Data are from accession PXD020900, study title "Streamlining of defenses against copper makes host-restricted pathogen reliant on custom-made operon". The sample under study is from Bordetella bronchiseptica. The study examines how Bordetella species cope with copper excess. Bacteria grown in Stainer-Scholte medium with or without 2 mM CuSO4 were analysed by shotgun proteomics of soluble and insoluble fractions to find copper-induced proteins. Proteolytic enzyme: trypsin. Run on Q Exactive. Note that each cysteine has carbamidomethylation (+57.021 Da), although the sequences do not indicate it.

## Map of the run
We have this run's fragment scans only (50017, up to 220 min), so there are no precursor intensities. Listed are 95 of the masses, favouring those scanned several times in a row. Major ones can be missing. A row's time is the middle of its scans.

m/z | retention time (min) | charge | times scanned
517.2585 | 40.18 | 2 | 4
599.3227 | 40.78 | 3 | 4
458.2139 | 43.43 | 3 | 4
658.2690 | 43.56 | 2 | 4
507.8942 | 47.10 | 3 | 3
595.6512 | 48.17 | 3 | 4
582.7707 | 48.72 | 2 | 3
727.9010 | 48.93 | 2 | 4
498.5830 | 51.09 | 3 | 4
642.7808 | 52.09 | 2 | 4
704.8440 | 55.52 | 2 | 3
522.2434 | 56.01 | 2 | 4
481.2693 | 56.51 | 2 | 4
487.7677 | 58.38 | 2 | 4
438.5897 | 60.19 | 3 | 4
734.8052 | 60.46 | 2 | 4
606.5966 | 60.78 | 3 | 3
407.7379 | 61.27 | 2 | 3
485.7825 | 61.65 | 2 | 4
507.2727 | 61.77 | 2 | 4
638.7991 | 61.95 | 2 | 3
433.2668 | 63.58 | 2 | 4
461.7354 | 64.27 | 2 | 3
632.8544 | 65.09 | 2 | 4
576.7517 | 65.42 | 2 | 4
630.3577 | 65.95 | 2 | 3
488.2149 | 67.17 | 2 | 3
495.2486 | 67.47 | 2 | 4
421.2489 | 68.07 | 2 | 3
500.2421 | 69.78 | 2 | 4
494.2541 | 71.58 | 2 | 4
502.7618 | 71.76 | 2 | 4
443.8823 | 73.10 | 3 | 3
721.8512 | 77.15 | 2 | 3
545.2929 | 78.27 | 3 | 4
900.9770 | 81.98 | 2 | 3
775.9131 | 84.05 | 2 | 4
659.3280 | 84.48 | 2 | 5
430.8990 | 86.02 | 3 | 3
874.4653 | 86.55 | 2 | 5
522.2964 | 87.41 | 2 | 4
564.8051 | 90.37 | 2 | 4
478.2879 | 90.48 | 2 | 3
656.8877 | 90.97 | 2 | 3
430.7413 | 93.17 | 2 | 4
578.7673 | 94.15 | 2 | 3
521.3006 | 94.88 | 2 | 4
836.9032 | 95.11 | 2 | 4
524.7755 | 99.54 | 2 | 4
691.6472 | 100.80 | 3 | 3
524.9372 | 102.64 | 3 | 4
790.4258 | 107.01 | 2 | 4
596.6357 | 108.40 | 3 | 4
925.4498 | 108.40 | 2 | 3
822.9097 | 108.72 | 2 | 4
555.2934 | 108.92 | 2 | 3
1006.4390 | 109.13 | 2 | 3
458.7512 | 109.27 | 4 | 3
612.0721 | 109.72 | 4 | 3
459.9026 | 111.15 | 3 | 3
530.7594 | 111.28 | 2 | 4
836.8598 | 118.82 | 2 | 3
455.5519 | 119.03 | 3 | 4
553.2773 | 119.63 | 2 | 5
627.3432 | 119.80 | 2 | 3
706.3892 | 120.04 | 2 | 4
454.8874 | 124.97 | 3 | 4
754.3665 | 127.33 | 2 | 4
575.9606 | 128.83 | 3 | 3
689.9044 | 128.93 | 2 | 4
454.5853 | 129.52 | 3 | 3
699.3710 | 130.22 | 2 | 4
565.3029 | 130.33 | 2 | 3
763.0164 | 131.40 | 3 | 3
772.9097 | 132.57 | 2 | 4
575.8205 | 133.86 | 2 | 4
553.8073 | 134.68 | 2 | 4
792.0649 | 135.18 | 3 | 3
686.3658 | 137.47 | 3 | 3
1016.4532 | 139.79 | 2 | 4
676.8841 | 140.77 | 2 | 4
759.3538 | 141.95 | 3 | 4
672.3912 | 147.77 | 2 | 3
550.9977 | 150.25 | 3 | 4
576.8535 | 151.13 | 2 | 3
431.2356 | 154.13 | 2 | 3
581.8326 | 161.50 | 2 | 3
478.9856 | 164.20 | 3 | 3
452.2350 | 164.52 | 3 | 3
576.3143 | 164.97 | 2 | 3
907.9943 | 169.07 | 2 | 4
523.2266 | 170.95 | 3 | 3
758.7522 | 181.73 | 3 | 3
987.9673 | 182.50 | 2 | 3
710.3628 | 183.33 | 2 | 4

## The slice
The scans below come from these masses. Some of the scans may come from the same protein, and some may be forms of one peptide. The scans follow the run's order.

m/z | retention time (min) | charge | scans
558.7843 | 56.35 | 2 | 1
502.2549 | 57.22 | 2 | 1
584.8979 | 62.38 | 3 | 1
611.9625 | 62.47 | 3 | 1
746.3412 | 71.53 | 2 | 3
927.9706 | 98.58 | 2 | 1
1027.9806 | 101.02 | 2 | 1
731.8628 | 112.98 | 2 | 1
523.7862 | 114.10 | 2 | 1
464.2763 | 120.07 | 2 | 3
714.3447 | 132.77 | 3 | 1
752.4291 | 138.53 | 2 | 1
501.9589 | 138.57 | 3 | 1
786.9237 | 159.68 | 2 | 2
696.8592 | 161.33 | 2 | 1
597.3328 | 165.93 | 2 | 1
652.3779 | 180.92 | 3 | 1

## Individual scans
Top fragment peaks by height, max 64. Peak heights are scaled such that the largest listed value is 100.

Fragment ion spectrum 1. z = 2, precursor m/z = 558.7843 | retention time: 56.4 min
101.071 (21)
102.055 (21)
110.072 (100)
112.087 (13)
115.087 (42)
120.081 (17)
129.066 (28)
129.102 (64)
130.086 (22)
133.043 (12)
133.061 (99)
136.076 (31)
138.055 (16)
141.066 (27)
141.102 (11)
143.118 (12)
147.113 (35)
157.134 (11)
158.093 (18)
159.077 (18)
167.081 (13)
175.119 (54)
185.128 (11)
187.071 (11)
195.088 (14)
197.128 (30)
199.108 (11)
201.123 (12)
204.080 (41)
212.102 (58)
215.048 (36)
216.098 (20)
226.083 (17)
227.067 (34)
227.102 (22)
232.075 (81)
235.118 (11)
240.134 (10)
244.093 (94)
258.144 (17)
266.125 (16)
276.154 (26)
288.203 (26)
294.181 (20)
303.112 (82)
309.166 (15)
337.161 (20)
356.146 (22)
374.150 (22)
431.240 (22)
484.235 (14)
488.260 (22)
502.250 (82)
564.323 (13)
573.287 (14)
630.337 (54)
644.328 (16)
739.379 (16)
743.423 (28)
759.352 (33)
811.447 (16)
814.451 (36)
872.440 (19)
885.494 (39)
Assignment: ACAAIAAGHFK (prob. 99%)
From: acetyl-CoA C-acyltransferase (L490_1572, A0ABR4RD00)
Assigned peaks:
mz,ion
147.113,y1 +K
294.181,y2 +F
431.240,y3 +H
488.260,y4 +G
630.337,y6 +AA
743.423,y7 +I
814.451,y8 +A
885.494,y9 +A
232.075,b2 +AC
303.112,b3 +A
374.150,b4 +A
129.102,y1-H2O
130.086,y1-NH3
204.080,a2
266.125,internal-AGH
337.161,internal-AAGH
110.072,Imm-H
120.081,Imm-F
133.043,Imm-C(cam)

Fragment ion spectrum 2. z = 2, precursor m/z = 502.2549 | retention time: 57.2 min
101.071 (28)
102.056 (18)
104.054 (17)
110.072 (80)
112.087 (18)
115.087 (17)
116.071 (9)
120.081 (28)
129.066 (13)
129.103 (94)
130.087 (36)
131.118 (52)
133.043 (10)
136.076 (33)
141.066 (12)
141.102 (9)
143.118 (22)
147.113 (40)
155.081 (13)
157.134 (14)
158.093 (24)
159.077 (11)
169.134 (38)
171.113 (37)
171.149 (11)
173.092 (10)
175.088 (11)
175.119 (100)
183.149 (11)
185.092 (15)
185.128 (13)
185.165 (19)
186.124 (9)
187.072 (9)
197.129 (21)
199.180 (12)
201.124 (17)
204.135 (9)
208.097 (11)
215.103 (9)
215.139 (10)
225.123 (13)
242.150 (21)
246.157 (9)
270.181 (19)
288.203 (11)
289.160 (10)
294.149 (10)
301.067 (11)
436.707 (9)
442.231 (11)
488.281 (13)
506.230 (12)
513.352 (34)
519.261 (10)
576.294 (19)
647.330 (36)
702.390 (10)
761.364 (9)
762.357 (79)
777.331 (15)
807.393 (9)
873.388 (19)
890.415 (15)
Assignment: LQDAGCALR (prob. 99%)
From: Lipopolysaccharide heptosyltransferase 1 (waaC, A0ABR4RF61)
Assigned peaks:
mz,ion
175.119,y1 +R
288.203,y2 +L
576.294,y5 +GCA
647.330,y6 +A
762.357,y7 +D
890.415,y8 +Q
242.150,b2 +LQ
158.093,y1-NH3
873.388,y8-NH3
436.707,y8-H2O²⁺
225.123,b2-NH3
101.071,Imm-Q
112.087,Imm-R-NH3
133.043,Imm-C(cam)

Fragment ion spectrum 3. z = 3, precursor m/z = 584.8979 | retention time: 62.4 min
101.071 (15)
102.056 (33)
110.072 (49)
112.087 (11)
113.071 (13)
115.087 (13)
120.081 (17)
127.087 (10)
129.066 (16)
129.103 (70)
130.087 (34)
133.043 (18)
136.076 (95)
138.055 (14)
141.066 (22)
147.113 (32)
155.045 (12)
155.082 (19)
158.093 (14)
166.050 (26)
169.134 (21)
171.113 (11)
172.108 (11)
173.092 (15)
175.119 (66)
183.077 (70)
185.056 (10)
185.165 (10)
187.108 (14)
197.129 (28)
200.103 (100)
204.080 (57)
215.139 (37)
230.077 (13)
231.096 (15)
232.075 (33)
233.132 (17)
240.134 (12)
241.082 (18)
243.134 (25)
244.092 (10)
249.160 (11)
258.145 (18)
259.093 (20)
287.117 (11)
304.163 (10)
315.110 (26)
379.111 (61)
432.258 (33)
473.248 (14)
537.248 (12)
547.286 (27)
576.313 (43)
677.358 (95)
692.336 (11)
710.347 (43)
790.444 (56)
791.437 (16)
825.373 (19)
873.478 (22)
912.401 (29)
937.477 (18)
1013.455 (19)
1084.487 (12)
Assignment: not identified
Part of the spectrum fits: CAM(ox)ITGSSGLR (2+), giving y1 175.119, b2 232.075, b3 379.111, y4 432.258, y6 576.313, y7 677.358, y8 790.444, y9 937.477

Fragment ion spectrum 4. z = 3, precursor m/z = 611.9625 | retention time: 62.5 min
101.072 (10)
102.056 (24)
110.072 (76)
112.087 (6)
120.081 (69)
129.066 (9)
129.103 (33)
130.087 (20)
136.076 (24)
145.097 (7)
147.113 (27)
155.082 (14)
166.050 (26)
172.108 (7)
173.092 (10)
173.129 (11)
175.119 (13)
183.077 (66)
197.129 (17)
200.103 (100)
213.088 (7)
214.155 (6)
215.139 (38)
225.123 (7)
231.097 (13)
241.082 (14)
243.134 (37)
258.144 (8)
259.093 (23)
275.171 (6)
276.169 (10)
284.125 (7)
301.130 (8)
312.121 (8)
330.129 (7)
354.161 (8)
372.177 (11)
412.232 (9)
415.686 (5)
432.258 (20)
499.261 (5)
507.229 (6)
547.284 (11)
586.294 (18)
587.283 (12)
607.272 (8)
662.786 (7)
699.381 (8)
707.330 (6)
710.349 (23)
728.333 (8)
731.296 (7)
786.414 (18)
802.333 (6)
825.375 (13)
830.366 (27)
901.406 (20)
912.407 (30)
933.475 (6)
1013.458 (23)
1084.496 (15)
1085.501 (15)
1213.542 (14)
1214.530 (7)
Assignment: VSREDQDAFSLSSHQK (prob. 99%)
From: acetyl-CoA C-acyltransferase (L490_1572, A0ABR4RD00)
Assigned peaks:
mz,ion
147.113,y1 +K
275.171,y2 +Q
412.232,y3 +H
499.261,y4 +S
586.294,y5 +S
699.381,y6 +L
786.414,y7 +S
933.475,y8 +F
172.108,b3²⁺ +VSR
587.283,b5 +ED
830.366,b7 +QD
415.686,b7²⁺
901.406,b8 +A
129.103,y1-H2O
130.087,y1-NH3
258.144,y2-NH3
101.072,Imm-Q
102.056,Imm-E
110.072,Imm-H
112.087,Imm-R-NH3
120.081,Imm-F

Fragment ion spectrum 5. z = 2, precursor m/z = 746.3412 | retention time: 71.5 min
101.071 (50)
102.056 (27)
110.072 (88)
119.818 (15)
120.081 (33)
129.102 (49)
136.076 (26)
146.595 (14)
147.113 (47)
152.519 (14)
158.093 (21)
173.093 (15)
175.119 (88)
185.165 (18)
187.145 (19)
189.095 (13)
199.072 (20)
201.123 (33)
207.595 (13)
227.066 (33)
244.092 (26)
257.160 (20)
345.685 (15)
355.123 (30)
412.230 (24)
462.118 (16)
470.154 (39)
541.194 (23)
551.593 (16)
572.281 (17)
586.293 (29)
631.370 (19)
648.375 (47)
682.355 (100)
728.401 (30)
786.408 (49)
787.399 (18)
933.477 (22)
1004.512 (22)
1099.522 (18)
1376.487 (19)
Compared with scan 4, the neutral mass is about 342.20 Da lighter. Recurring here: that scan's y1, y3, y5, y7 and y8.
Assignment: EDQDAFSLSSHQK (prob. 98%)
From: acetyl-CoA C-acyltransferase (L490_1572, A0ABR4RD00)
Assigned peaks:
mz,ion
147.113,y1 +K
412.230,y3 +HQ
586.293,y5 +SS
786.408,y7 +SL
933.477,y8 +F
1004.512,y9 +A
129.102,y1-H2O
257.160,y2-H2O
682.355,y6-NH3
227.066,b2-H2O
355.123,b3-H2O
470.154,b4-H2O
102.056,a1
201.123,internal-SL
244.092,internal-DQ
101.071,Imm-Q
110.072,Imm-H
120.081,Imm-F

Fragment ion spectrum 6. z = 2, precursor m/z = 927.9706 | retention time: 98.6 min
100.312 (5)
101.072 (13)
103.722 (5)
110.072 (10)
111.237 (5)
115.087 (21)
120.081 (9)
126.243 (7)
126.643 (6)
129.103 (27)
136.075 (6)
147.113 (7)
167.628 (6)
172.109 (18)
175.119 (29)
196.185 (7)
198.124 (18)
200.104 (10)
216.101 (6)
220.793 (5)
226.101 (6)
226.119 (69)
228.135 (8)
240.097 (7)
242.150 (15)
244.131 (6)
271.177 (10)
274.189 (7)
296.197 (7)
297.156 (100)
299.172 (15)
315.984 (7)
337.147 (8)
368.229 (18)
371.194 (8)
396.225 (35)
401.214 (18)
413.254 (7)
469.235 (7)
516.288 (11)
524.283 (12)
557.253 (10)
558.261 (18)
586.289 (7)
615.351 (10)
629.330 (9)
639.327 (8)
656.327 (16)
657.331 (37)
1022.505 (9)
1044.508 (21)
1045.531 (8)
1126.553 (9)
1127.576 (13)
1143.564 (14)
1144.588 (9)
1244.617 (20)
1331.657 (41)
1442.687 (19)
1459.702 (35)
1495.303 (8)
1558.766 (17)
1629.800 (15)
Assignment: PQAVQSTVDNAEVNQVR (prob. 99%)
From: Ribosomal protein L11 methyltransferase (prmA, Q7WF92)
Assigned peaks:
mz,ion
175.119,y1 +R
274.189,y2 +V
516.288,y4 +NQ
615.351,y5 +V
1044.508,y9
1143.564,y10 +V
1244.617,y11 +T
1331.657,y12 +S
1459.702,y13 +Q
1558.766,y14 +V
1629.800,y15 +A
226.119,b2 +PQ
297.156,b3 +A
396.225,b4 +V
524.283,b5 +Q
1126.553,y10-NH3
657.331,y12-H2O²⁺
1442.687,y13-NH3
1022.505,b10-H2O
198.124,a2
368.229,a4
172.109,internal-QA-CO
200.104,internal-QA
228.135,internal-VQ
299.172,internal-QAV
101.072,Imm-Q

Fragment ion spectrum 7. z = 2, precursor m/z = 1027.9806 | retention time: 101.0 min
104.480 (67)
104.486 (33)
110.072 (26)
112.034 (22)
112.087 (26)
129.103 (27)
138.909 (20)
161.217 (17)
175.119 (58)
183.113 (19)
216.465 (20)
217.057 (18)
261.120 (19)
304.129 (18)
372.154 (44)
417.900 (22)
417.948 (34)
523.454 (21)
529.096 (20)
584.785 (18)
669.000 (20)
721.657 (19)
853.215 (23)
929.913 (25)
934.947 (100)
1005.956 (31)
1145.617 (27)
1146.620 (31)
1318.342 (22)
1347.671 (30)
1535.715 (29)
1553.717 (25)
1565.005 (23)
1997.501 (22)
Assignment: no peptide assigned

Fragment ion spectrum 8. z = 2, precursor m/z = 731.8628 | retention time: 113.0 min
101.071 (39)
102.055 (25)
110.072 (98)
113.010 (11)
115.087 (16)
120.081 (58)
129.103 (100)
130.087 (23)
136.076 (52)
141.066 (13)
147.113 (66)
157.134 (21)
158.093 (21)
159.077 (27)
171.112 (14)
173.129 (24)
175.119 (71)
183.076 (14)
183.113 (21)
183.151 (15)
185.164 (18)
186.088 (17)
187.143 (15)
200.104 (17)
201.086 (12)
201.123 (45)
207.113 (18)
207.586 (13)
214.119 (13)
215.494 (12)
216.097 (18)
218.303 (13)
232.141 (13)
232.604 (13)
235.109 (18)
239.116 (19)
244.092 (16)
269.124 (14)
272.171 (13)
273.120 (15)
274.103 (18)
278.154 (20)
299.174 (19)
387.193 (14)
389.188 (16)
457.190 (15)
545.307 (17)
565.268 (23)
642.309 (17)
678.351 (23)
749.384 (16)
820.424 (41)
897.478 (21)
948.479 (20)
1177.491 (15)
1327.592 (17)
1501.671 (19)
Assignment: LSADQQAALSAEMK (prob. 99%)
From: ABC transporter, substrate-binding protein, family 7 (L490_0449, A0ABR4R6V2)
Assigned peaks:
mz,ion
147.113,y1 +K
278.154,y2 +M
565.268,y5 +SAE
678.351,y6 +L
749.384,y7 +A
820.424,y8 +A
948.479,y9 +Q
201.123,b2 +LS
387.193,b4 +AD
129.103,y1-H2O
130.087,y1-NH3
389.188,y3-H2O
183.113,b2-H2O
173.129,a2
274.103,internal-SAD
101.071,Imm-Q
102.055,Imm-E

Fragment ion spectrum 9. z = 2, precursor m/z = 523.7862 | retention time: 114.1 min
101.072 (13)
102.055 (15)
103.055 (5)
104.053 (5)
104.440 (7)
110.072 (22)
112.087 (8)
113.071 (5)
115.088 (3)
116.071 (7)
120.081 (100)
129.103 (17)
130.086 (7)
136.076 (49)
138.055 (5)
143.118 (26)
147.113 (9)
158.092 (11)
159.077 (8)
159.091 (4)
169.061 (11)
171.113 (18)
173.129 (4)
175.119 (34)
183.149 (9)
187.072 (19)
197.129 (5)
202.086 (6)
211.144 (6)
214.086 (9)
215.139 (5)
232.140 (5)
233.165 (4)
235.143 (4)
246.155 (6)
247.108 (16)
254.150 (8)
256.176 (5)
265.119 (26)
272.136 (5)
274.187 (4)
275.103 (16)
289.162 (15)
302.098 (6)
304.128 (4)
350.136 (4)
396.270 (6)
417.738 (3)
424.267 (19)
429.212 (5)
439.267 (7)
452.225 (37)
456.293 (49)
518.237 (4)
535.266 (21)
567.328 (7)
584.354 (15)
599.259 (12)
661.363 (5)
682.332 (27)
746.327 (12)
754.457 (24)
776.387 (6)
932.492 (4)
Assignment: EYGLQPLAR (prob. 99%)
From: acetyl-CoA C-acyltransferase (L490_1572, A0ABR4RD00)
Assigned peaks:
mz,ion
175.119,y1 +R
246.155,y2 +A
456.293,y4 +PL
584.354,y5 +Q
754.457,y7 +GL
350.136,b3 +EYG
158.092,y1-NH3
439.267,y4-NH3
567.328,y5-NH3
275.103,b2-H2O
102.055,a1
265.119,a2
101.072,Imm-Q
112.087,Imm-R-NH3
136.076,Imm-Y
Another precursor seems to contribute: EGIFM(ox)YGGR (2+), giving b2 187.072, y2 232.140, y3 289.162, y4 452.225, y5 599.259, y6 746.327

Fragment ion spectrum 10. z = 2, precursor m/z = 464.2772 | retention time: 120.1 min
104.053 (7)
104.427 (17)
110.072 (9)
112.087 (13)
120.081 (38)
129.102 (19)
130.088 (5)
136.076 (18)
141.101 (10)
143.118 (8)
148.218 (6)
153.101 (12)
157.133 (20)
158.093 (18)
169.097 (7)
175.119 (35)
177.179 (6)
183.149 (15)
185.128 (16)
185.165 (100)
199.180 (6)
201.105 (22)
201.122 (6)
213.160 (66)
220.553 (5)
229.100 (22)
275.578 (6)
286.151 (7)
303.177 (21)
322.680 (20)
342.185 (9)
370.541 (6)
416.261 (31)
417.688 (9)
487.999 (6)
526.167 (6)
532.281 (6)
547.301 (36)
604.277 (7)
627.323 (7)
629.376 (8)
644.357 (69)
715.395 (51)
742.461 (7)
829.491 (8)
Assignment: VLAPMLAGR (prob. 99%)
From: Ribosomal protein L11 methyltransferase (prmA, Q7WF92)
Assigned peaks:
mz,ion
175.119,y1 +R
303.177,y3 +AG
416.261,y4 +L
547.301,y5 +M
644.357,y6 +P
322.680,y6²⁺
715.395,y7 +A
213.160,b2 +VL
158.093,y1-NH3
286.151,y3-NH3
627.323,y6-NH3
185.165,a2
141.101,internal-AP-CO
157.133,internal-LA-CO
169.097,internal-AP
185.128,internal-LA
201.105,internal-PM-CO
229.100,internal-PM
342.185,internal-PML
104.053,Imm-M
112.087,Imm-R-NH3

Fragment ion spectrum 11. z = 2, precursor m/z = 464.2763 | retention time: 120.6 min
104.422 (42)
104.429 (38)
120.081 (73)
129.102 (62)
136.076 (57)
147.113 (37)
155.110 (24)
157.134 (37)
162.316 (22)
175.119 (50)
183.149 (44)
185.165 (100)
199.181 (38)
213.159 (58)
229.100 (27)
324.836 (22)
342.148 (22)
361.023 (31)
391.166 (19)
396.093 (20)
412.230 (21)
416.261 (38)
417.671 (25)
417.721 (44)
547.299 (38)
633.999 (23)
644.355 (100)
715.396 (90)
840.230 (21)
Same precursor as scan 10. The peaks in common include that scan's b2, y1, y4, y5, y6 and y7.
Assignment: VLAPMLAGR (prob. 99%)
From: Ribosomal protein L11 methyltransferase (prmA, Q7WF92)
Assigned peaks:
mz,ion
175.119,y1 +R
416.261,y4 +LAG
547.299,y5 +M
644.355,y6 +P
715.396,y7 +A
213.159,b2 +VL
185.165,a2

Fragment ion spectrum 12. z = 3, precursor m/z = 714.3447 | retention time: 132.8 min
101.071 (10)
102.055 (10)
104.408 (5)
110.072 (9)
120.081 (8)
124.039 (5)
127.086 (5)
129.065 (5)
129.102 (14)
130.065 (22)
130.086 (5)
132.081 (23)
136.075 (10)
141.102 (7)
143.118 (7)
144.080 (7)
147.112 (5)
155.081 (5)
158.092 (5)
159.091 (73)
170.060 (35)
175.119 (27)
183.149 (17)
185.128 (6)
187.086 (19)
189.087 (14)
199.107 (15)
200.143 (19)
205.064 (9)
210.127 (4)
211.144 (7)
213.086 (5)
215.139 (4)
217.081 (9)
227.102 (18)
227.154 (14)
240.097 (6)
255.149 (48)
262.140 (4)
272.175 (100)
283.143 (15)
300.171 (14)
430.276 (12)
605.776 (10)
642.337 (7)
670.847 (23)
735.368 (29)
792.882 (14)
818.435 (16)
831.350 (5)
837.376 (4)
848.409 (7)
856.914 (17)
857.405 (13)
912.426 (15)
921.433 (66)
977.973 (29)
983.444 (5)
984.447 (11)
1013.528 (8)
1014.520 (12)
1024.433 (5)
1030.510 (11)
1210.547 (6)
Assignment: WIEQDEGPRPDSTAEALAR (prob. 99%)
From: acetyl-CoA C-acyltransferase (L490_1572, A0ABR4RD00)
Assigned peaks:
mz,ion
175.119,y1 +R
430.276,y4 +ALA
818.435,y8
1030.510,y10 +PD
642.337,y12²⁺ +PR
670.847,y13²⁺ +G
735.368,y14²⁺ +E
792.882,y15²⁺ +D
856.914,y16²⁺ +Q
921.433,y17²⁺ +E
977.973,y18²⁺ +I
300.171,b2 +WI
158.092,y1-NH3
912.426,y17-H2O²⁺
272.175,a2
127.086,internal-GP-CO
155.081,internal-GP
185.128,internal-AL
189.087,internal-ST
213.086,internal-PD
101.071,Imm-Q
102.055,Imm-E
159.091,Imm-W

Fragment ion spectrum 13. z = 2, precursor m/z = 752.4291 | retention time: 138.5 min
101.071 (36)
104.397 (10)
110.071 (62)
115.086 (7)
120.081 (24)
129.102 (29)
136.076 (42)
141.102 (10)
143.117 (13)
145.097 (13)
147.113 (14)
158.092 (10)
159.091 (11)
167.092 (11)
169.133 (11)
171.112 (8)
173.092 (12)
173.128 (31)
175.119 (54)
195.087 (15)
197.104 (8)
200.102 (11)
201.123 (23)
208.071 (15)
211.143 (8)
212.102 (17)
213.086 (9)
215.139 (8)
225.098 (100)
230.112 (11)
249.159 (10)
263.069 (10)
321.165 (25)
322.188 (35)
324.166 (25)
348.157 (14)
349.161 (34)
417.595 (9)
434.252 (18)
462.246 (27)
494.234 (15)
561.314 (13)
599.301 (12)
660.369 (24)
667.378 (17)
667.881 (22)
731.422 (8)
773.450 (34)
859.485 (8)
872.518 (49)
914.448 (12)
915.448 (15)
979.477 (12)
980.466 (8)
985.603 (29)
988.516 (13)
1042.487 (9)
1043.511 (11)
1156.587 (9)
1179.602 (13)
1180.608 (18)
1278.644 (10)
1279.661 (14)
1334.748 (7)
Assignment: VAPGGHLVLSGVLER (prob. 90%)
From: Ribosomal protein L11 methyltransferase (prmA, Q7WF92)
Assigned peaks:
mz,ion
175.119,y1 +R
660.369,y6
773.450,y7 +L
872.518,y8 +V
985.603,y9 +L
667.378,y13²⁺
171.112,b2 +VA
731.422,b8
158.092,y1-NH3
143.117,a2
212.102,internal-PGG
349.161,internal-PGGH
462.246,internal-PGGHL
561.314,internal-PGGHLV
110.071,Imm-H
667.881,y13²⁺ isotope
Another precursor seems to contribute: SHVTVSAIVDGDFR (2+), giving b2 225.098, y2 322.188, b3 324.166, y4 494.234, y9 979.477, y11 1179.602

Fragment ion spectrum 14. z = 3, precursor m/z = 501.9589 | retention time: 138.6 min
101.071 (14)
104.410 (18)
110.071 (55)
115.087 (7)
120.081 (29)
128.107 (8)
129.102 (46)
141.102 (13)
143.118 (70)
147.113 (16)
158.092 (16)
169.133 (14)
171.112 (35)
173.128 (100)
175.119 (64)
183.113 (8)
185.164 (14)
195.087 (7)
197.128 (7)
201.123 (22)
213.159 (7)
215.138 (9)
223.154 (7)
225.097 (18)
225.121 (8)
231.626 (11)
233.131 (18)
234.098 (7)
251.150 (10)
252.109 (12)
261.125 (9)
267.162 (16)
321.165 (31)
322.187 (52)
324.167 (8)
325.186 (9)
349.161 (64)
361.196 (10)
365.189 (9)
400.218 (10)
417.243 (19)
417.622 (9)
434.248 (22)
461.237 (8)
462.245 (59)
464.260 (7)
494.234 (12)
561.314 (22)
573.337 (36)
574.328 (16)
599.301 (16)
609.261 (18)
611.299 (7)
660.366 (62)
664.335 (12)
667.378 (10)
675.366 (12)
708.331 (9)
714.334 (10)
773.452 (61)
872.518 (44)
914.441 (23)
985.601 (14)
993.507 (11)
The same neutral mass as scan 13, at another charge and at about the same time. Recurring here: scan 13's b2, y1, y6, y7, y8, y9 and y13²⁺.
Assignment: VAPGGHLVLSGVLER (prob. 99%)
From: Ribosomal protein L11 methyltransferase (prmA, Q7WF92)
Assigned peaks:
mz,ion
175.119,y1 +R
417.243,y3 +LE
573.337,y5 +GV
660.366,y6 +S
773.452,y7 +L
872.518,y8 +V
985.601,y9 +L
667.378,y13²⁺
171.112,b2 +VA
325.186,b4 +PG
158.092,y1-NH3
400.218,y3-NH3
143.118,a2
252.109,internal-GGH
349.161,internal-PGGH
462.245,internal-PGGHL
561.314,internal-PGGHLV
110.071,Imm-H

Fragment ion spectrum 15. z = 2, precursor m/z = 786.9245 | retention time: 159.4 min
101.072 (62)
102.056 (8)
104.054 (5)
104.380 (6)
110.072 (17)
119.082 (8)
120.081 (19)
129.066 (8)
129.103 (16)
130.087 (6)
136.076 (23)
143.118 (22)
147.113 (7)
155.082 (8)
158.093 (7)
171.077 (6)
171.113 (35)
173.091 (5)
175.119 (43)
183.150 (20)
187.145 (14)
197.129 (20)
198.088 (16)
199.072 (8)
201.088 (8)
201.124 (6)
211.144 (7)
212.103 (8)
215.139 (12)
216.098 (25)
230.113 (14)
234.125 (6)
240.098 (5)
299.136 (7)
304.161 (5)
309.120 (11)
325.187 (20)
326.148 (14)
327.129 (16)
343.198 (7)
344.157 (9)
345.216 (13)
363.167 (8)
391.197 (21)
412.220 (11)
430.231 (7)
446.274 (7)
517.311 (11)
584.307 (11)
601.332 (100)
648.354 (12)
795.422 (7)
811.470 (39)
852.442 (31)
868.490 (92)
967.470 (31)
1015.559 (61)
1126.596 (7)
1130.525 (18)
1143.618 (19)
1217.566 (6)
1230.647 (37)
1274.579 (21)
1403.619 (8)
Assignment: LTQSQFGPIPISER (prob. 99%)
From: Ribosomal protein L11 methyltransferase (prmA, Q7WF92)
Assigned peaks:
mz,ion
175.119,y1 +R
304.161,y2 +E
391.197,y3 +S
601.332,y5 +PI
811.470,y7 +PI
868.490,y8 +G
1015.559,y9 +F
1143.618,y10 +Q
1230.647,y11 +S
215.139,b2 +LT
343.198,b3 +Q
430.231,b4 +S
158.093,y1-NH3
584.307,y5-NH3
1126.596,y10-NH3
197.129,b2-H2O
325.187,b3-H2O
412.220,b4-H2O
187.145,a2
155.082,internal-GP
183.150,internal-PI-CO
198.088,internal-QS-H2O
201.124,internal-IS
211.144,internal-PI
212.103,internal-TQ-H2O
216.098,internal-QS
230.113,internal-TQ
326.148,internal-QSQ-H2O
344.157,internal-QSQ
363.167,internal-SQF
101.072,Imm-Q
102.056,Imm-E
120.081,Imm-F
Another precursor seems to contribute: VAEGSYDGFMATVAR (2+), giving b2 171.113, y4 446.274, y5 517.311, y6 648.354, y7 795.422, y8 852.442, y9 967.470, y10 1130.525, y11 1217.566, y12 1274.579, y13 1403.619

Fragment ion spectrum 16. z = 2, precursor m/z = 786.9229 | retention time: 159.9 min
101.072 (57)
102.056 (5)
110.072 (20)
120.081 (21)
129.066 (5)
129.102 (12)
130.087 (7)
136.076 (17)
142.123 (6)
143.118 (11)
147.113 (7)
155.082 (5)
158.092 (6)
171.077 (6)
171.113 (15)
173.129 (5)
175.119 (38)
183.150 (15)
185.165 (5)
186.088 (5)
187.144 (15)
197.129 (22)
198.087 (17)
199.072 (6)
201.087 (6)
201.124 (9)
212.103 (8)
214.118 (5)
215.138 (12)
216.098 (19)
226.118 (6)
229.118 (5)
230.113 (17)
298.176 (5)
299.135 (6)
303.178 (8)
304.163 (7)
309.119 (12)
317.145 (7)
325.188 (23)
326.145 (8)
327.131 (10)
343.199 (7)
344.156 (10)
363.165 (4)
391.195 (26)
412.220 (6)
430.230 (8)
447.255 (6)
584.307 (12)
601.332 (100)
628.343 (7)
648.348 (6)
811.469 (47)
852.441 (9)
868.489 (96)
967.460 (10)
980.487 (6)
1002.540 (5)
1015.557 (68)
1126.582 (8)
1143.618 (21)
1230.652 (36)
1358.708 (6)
The same precursor as scan 15. Shared peaks include that scan's y2, y3, y5, y7, y8, y9, y10 and y11.
Assignment: LTQSQFGPIPISER (prob. 99%)
From: Ribosomal protein L11 methyltransferase (prmA, Q7WF92)
Assigned peaks:
mz,ion
175.119,y1 +R
304.163,y2 +E
391.195,y3 +S
601.332,y5 +PI
811.469,y7 +PI
868.489,y8 +G
1015.557,y9 +F
1143.618,y10 +Q
1230.652,y11 +S
1358.708,y12 +Q
215.138,b2 +LT
343.199,b3 +Q
430.230,b4 +S
158.092,y1-NH3
584.307,y5-NH3
1126.582,y10-NH3
197.129,b2-H2O
325.188,b3-H2O
412.220,b4-H2O
187.144,a2
155.082,internal-GP
173.129,internal-IS-CO
198.087,internal-QS-H2O
201.124,internal-IS
212.103,internal-TQ-H2O
216.098,internal-QS
230.113,internal-TQ
298.176,internal-PIS
299.135,internal-TQS-H2O
317.145,internal-TQS
326.145,internal-QSQ-H2O
344.156,internal-QSQ
363.165,internal-SQF
101.072,Imm-Q
102.056,Imm-E
120.081,Imm-F

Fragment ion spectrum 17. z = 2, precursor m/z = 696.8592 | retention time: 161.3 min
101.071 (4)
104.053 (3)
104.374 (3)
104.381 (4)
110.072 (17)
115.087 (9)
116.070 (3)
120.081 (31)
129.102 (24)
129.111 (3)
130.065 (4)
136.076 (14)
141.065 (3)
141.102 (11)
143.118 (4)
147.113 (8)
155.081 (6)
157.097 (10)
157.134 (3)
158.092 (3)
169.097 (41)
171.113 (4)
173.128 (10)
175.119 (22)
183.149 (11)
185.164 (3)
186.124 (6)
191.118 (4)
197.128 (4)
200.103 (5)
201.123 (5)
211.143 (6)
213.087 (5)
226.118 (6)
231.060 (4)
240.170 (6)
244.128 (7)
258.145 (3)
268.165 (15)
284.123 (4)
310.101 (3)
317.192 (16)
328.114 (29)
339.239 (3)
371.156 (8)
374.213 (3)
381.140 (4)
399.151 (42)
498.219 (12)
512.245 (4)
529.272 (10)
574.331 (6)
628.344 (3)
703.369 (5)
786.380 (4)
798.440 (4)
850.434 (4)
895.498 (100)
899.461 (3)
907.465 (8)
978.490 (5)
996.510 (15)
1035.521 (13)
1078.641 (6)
Assignment: DDPAVPGLVPDAAR (prob. 99%)
From: Ribosomal protein L11 methyltransferase (prmA, Q7WF92)
Assigned peaks:
mz,ion
175.119,y1 +R
317.192,y3 +AA
529.272,y5 +PD
628.344,y6 +V
798.440,y8 +GL
895.498,y9 +P
231.060,b2 +DD
328.114,b3 +P
399.151,b4 +A
498.219,b5 +V
158.092,y1-NH3
512.245,y5-NH3
310.101,b3-H2O
381.140,b4-H2O
371.156,a4
268.165,internal-PAV
284.123,internal-DPA
Another precursor seems to contribute: GVSLGAGFESIAQR (2+), giving b2 157.097, b3 244.128, y3 374.213, y5 574.331, y6 703.369, y8 907.465, y10 1035.521

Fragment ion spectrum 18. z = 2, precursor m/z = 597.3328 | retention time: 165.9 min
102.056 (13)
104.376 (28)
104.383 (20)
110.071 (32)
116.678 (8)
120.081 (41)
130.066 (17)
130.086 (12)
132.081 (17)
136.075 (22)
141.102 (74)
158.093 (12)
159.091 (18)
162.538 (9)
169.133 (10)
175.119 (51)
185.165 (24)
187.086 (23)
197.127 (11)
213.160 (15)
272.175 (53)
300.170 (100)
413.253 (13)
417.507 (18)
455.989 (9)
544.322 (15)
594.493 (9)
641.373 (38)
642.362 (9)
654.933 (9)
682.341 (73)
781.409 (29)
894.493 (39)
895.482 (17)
Assignment: LWIVPSWHR (prob. 99%)
From: Ribosomal protein L11 methyltransferase (prmA, Q7WF92)
Assigned peaks:
mz,ion
175.119,y1 +R
682.341,y5
781.409,y6 +V
894.493,y7 +I
300.170,b2 +LW
413.253,b3 +I
158.093,y1-NH3
272.175,a2
169.133,internal-VP-CO
185.165,internal-IV-CO
197.127,internal-VP
213.160,internal-IV
110.071,Imm-H
159.091,Imm-W

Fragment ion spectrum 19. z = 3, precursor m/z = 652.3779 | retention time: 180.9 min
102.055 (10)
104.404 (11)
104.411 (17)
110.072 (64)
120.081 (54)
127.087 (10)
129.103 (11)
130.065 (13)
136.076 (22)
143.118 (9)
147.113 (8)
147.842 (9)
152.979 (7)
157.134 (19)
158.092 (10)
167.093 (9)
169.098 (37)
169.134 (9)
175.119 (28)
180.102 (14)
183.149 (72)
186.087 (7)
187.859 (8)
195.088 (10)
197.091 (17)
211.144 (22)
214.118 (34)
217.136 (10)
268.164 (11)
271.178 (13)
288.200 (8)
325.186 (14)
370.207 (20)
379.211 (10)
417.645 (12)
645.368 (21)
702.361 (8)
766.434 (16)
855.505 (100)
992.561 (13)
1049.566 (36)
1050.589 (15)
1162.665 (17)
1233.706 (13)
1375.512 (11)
Assignment: VNPLGGAIALGHPLGATGAIR (prob. 99%)
From: acetyl-CoA C-acyltransferase (L490_1572, A0ABR4RD00)
Assigned peaks:
mz,ion
175.119,y1 +R
288.200,y2 +I
645.368,y7
855.505,y9 +PL
992.561,y10 +H
1049.566,y11 +G
1162.665,y12 +L
1233.706,y13 +A
766.434,y17²⁺
214.118,b2 +VN
158.092,y1-NH3
271.178,y2-NH3
197.091,b2-NH3
167.093,internal-GH-CO
183.149,internal-PL-CO
186.087,internal-GGA
195.088,internal-GH
211.144,internal-PL
268.164,internal-PLG
325.186,internal-NPL
379.211,internal-ALGH
110.072,Imm-H

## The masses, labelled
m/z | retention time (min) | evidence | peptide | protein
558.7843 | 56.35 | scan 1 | ACAAIAAGHFK | acetyl-CoA C-acyltransferase (A0ABR4RD00)
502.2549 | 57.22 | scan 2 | LQDAGCALR | waaC
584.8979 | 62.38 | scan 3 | unlabelled | -
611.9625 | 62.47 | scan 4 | VSREDQDAFSLSSHQK | acetyl-CoA C-acyltransferase (A0ABR4RD00)
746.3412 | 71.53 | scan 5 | EDQDAFSLSSHQK | acetyl-CoA C-acyltransferase (A0ABR4RD00)
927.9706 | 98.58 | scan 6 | PQAVQSTVDNAEVNQVR | prmA
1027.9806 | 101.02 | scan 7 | unlabelled | -
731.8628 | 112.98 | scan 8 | LSADQQAALSAEMK | ABC transporter, substrate-binding protein, family 7 (A0ABR4R6V2)
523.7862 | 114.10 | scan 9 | EYGLQPLAR | acetyl-CoA C-acyltransferase (A0ABR4RD00)
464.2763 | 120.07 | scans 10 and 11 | VLAPMLAGR | prmA
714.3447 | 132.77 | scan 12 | WIEQDEGPRPDSTAEALAR | acetyl-CoA C-acyltransferase (A0ABR4RD00)
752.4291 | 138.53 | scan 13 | VAPGGHLVLSGVLER | prmA
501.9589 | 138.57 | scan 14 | VAPGGHLVLSGVLER | prmA
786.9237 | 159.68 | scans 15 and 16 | LTQSQFGPIPISER | prmA
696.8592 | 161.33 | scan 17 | DDPAVPGLVPDAAR | prmA
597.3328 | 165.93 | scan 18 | LWIVPSWHR | prmA
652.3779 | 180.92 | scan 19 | VNPLGGAIALGHPLGATGAIR | acetyl-CoA C-acyltransferase (A0ABR4RD00)

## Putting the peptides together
- Scans 1, 4, 5, 9, 12 and 19: 6 peptides of acetyl-CoA C-acyltransferase (L490_1572, A0ABR4RD00). These scans cover residues 167-193, 219-237, 273-281 and 344-364 of its 399 residues.
- Scans 6, 10, 11, 13, 14, 15, 16, 17 and 18: 6 peptides of Ribosomal protein L11 methyltransferase (prmA, Q7WF92). These scans cover residues 105-141, 208-224 and 252-275 of its 307 residues.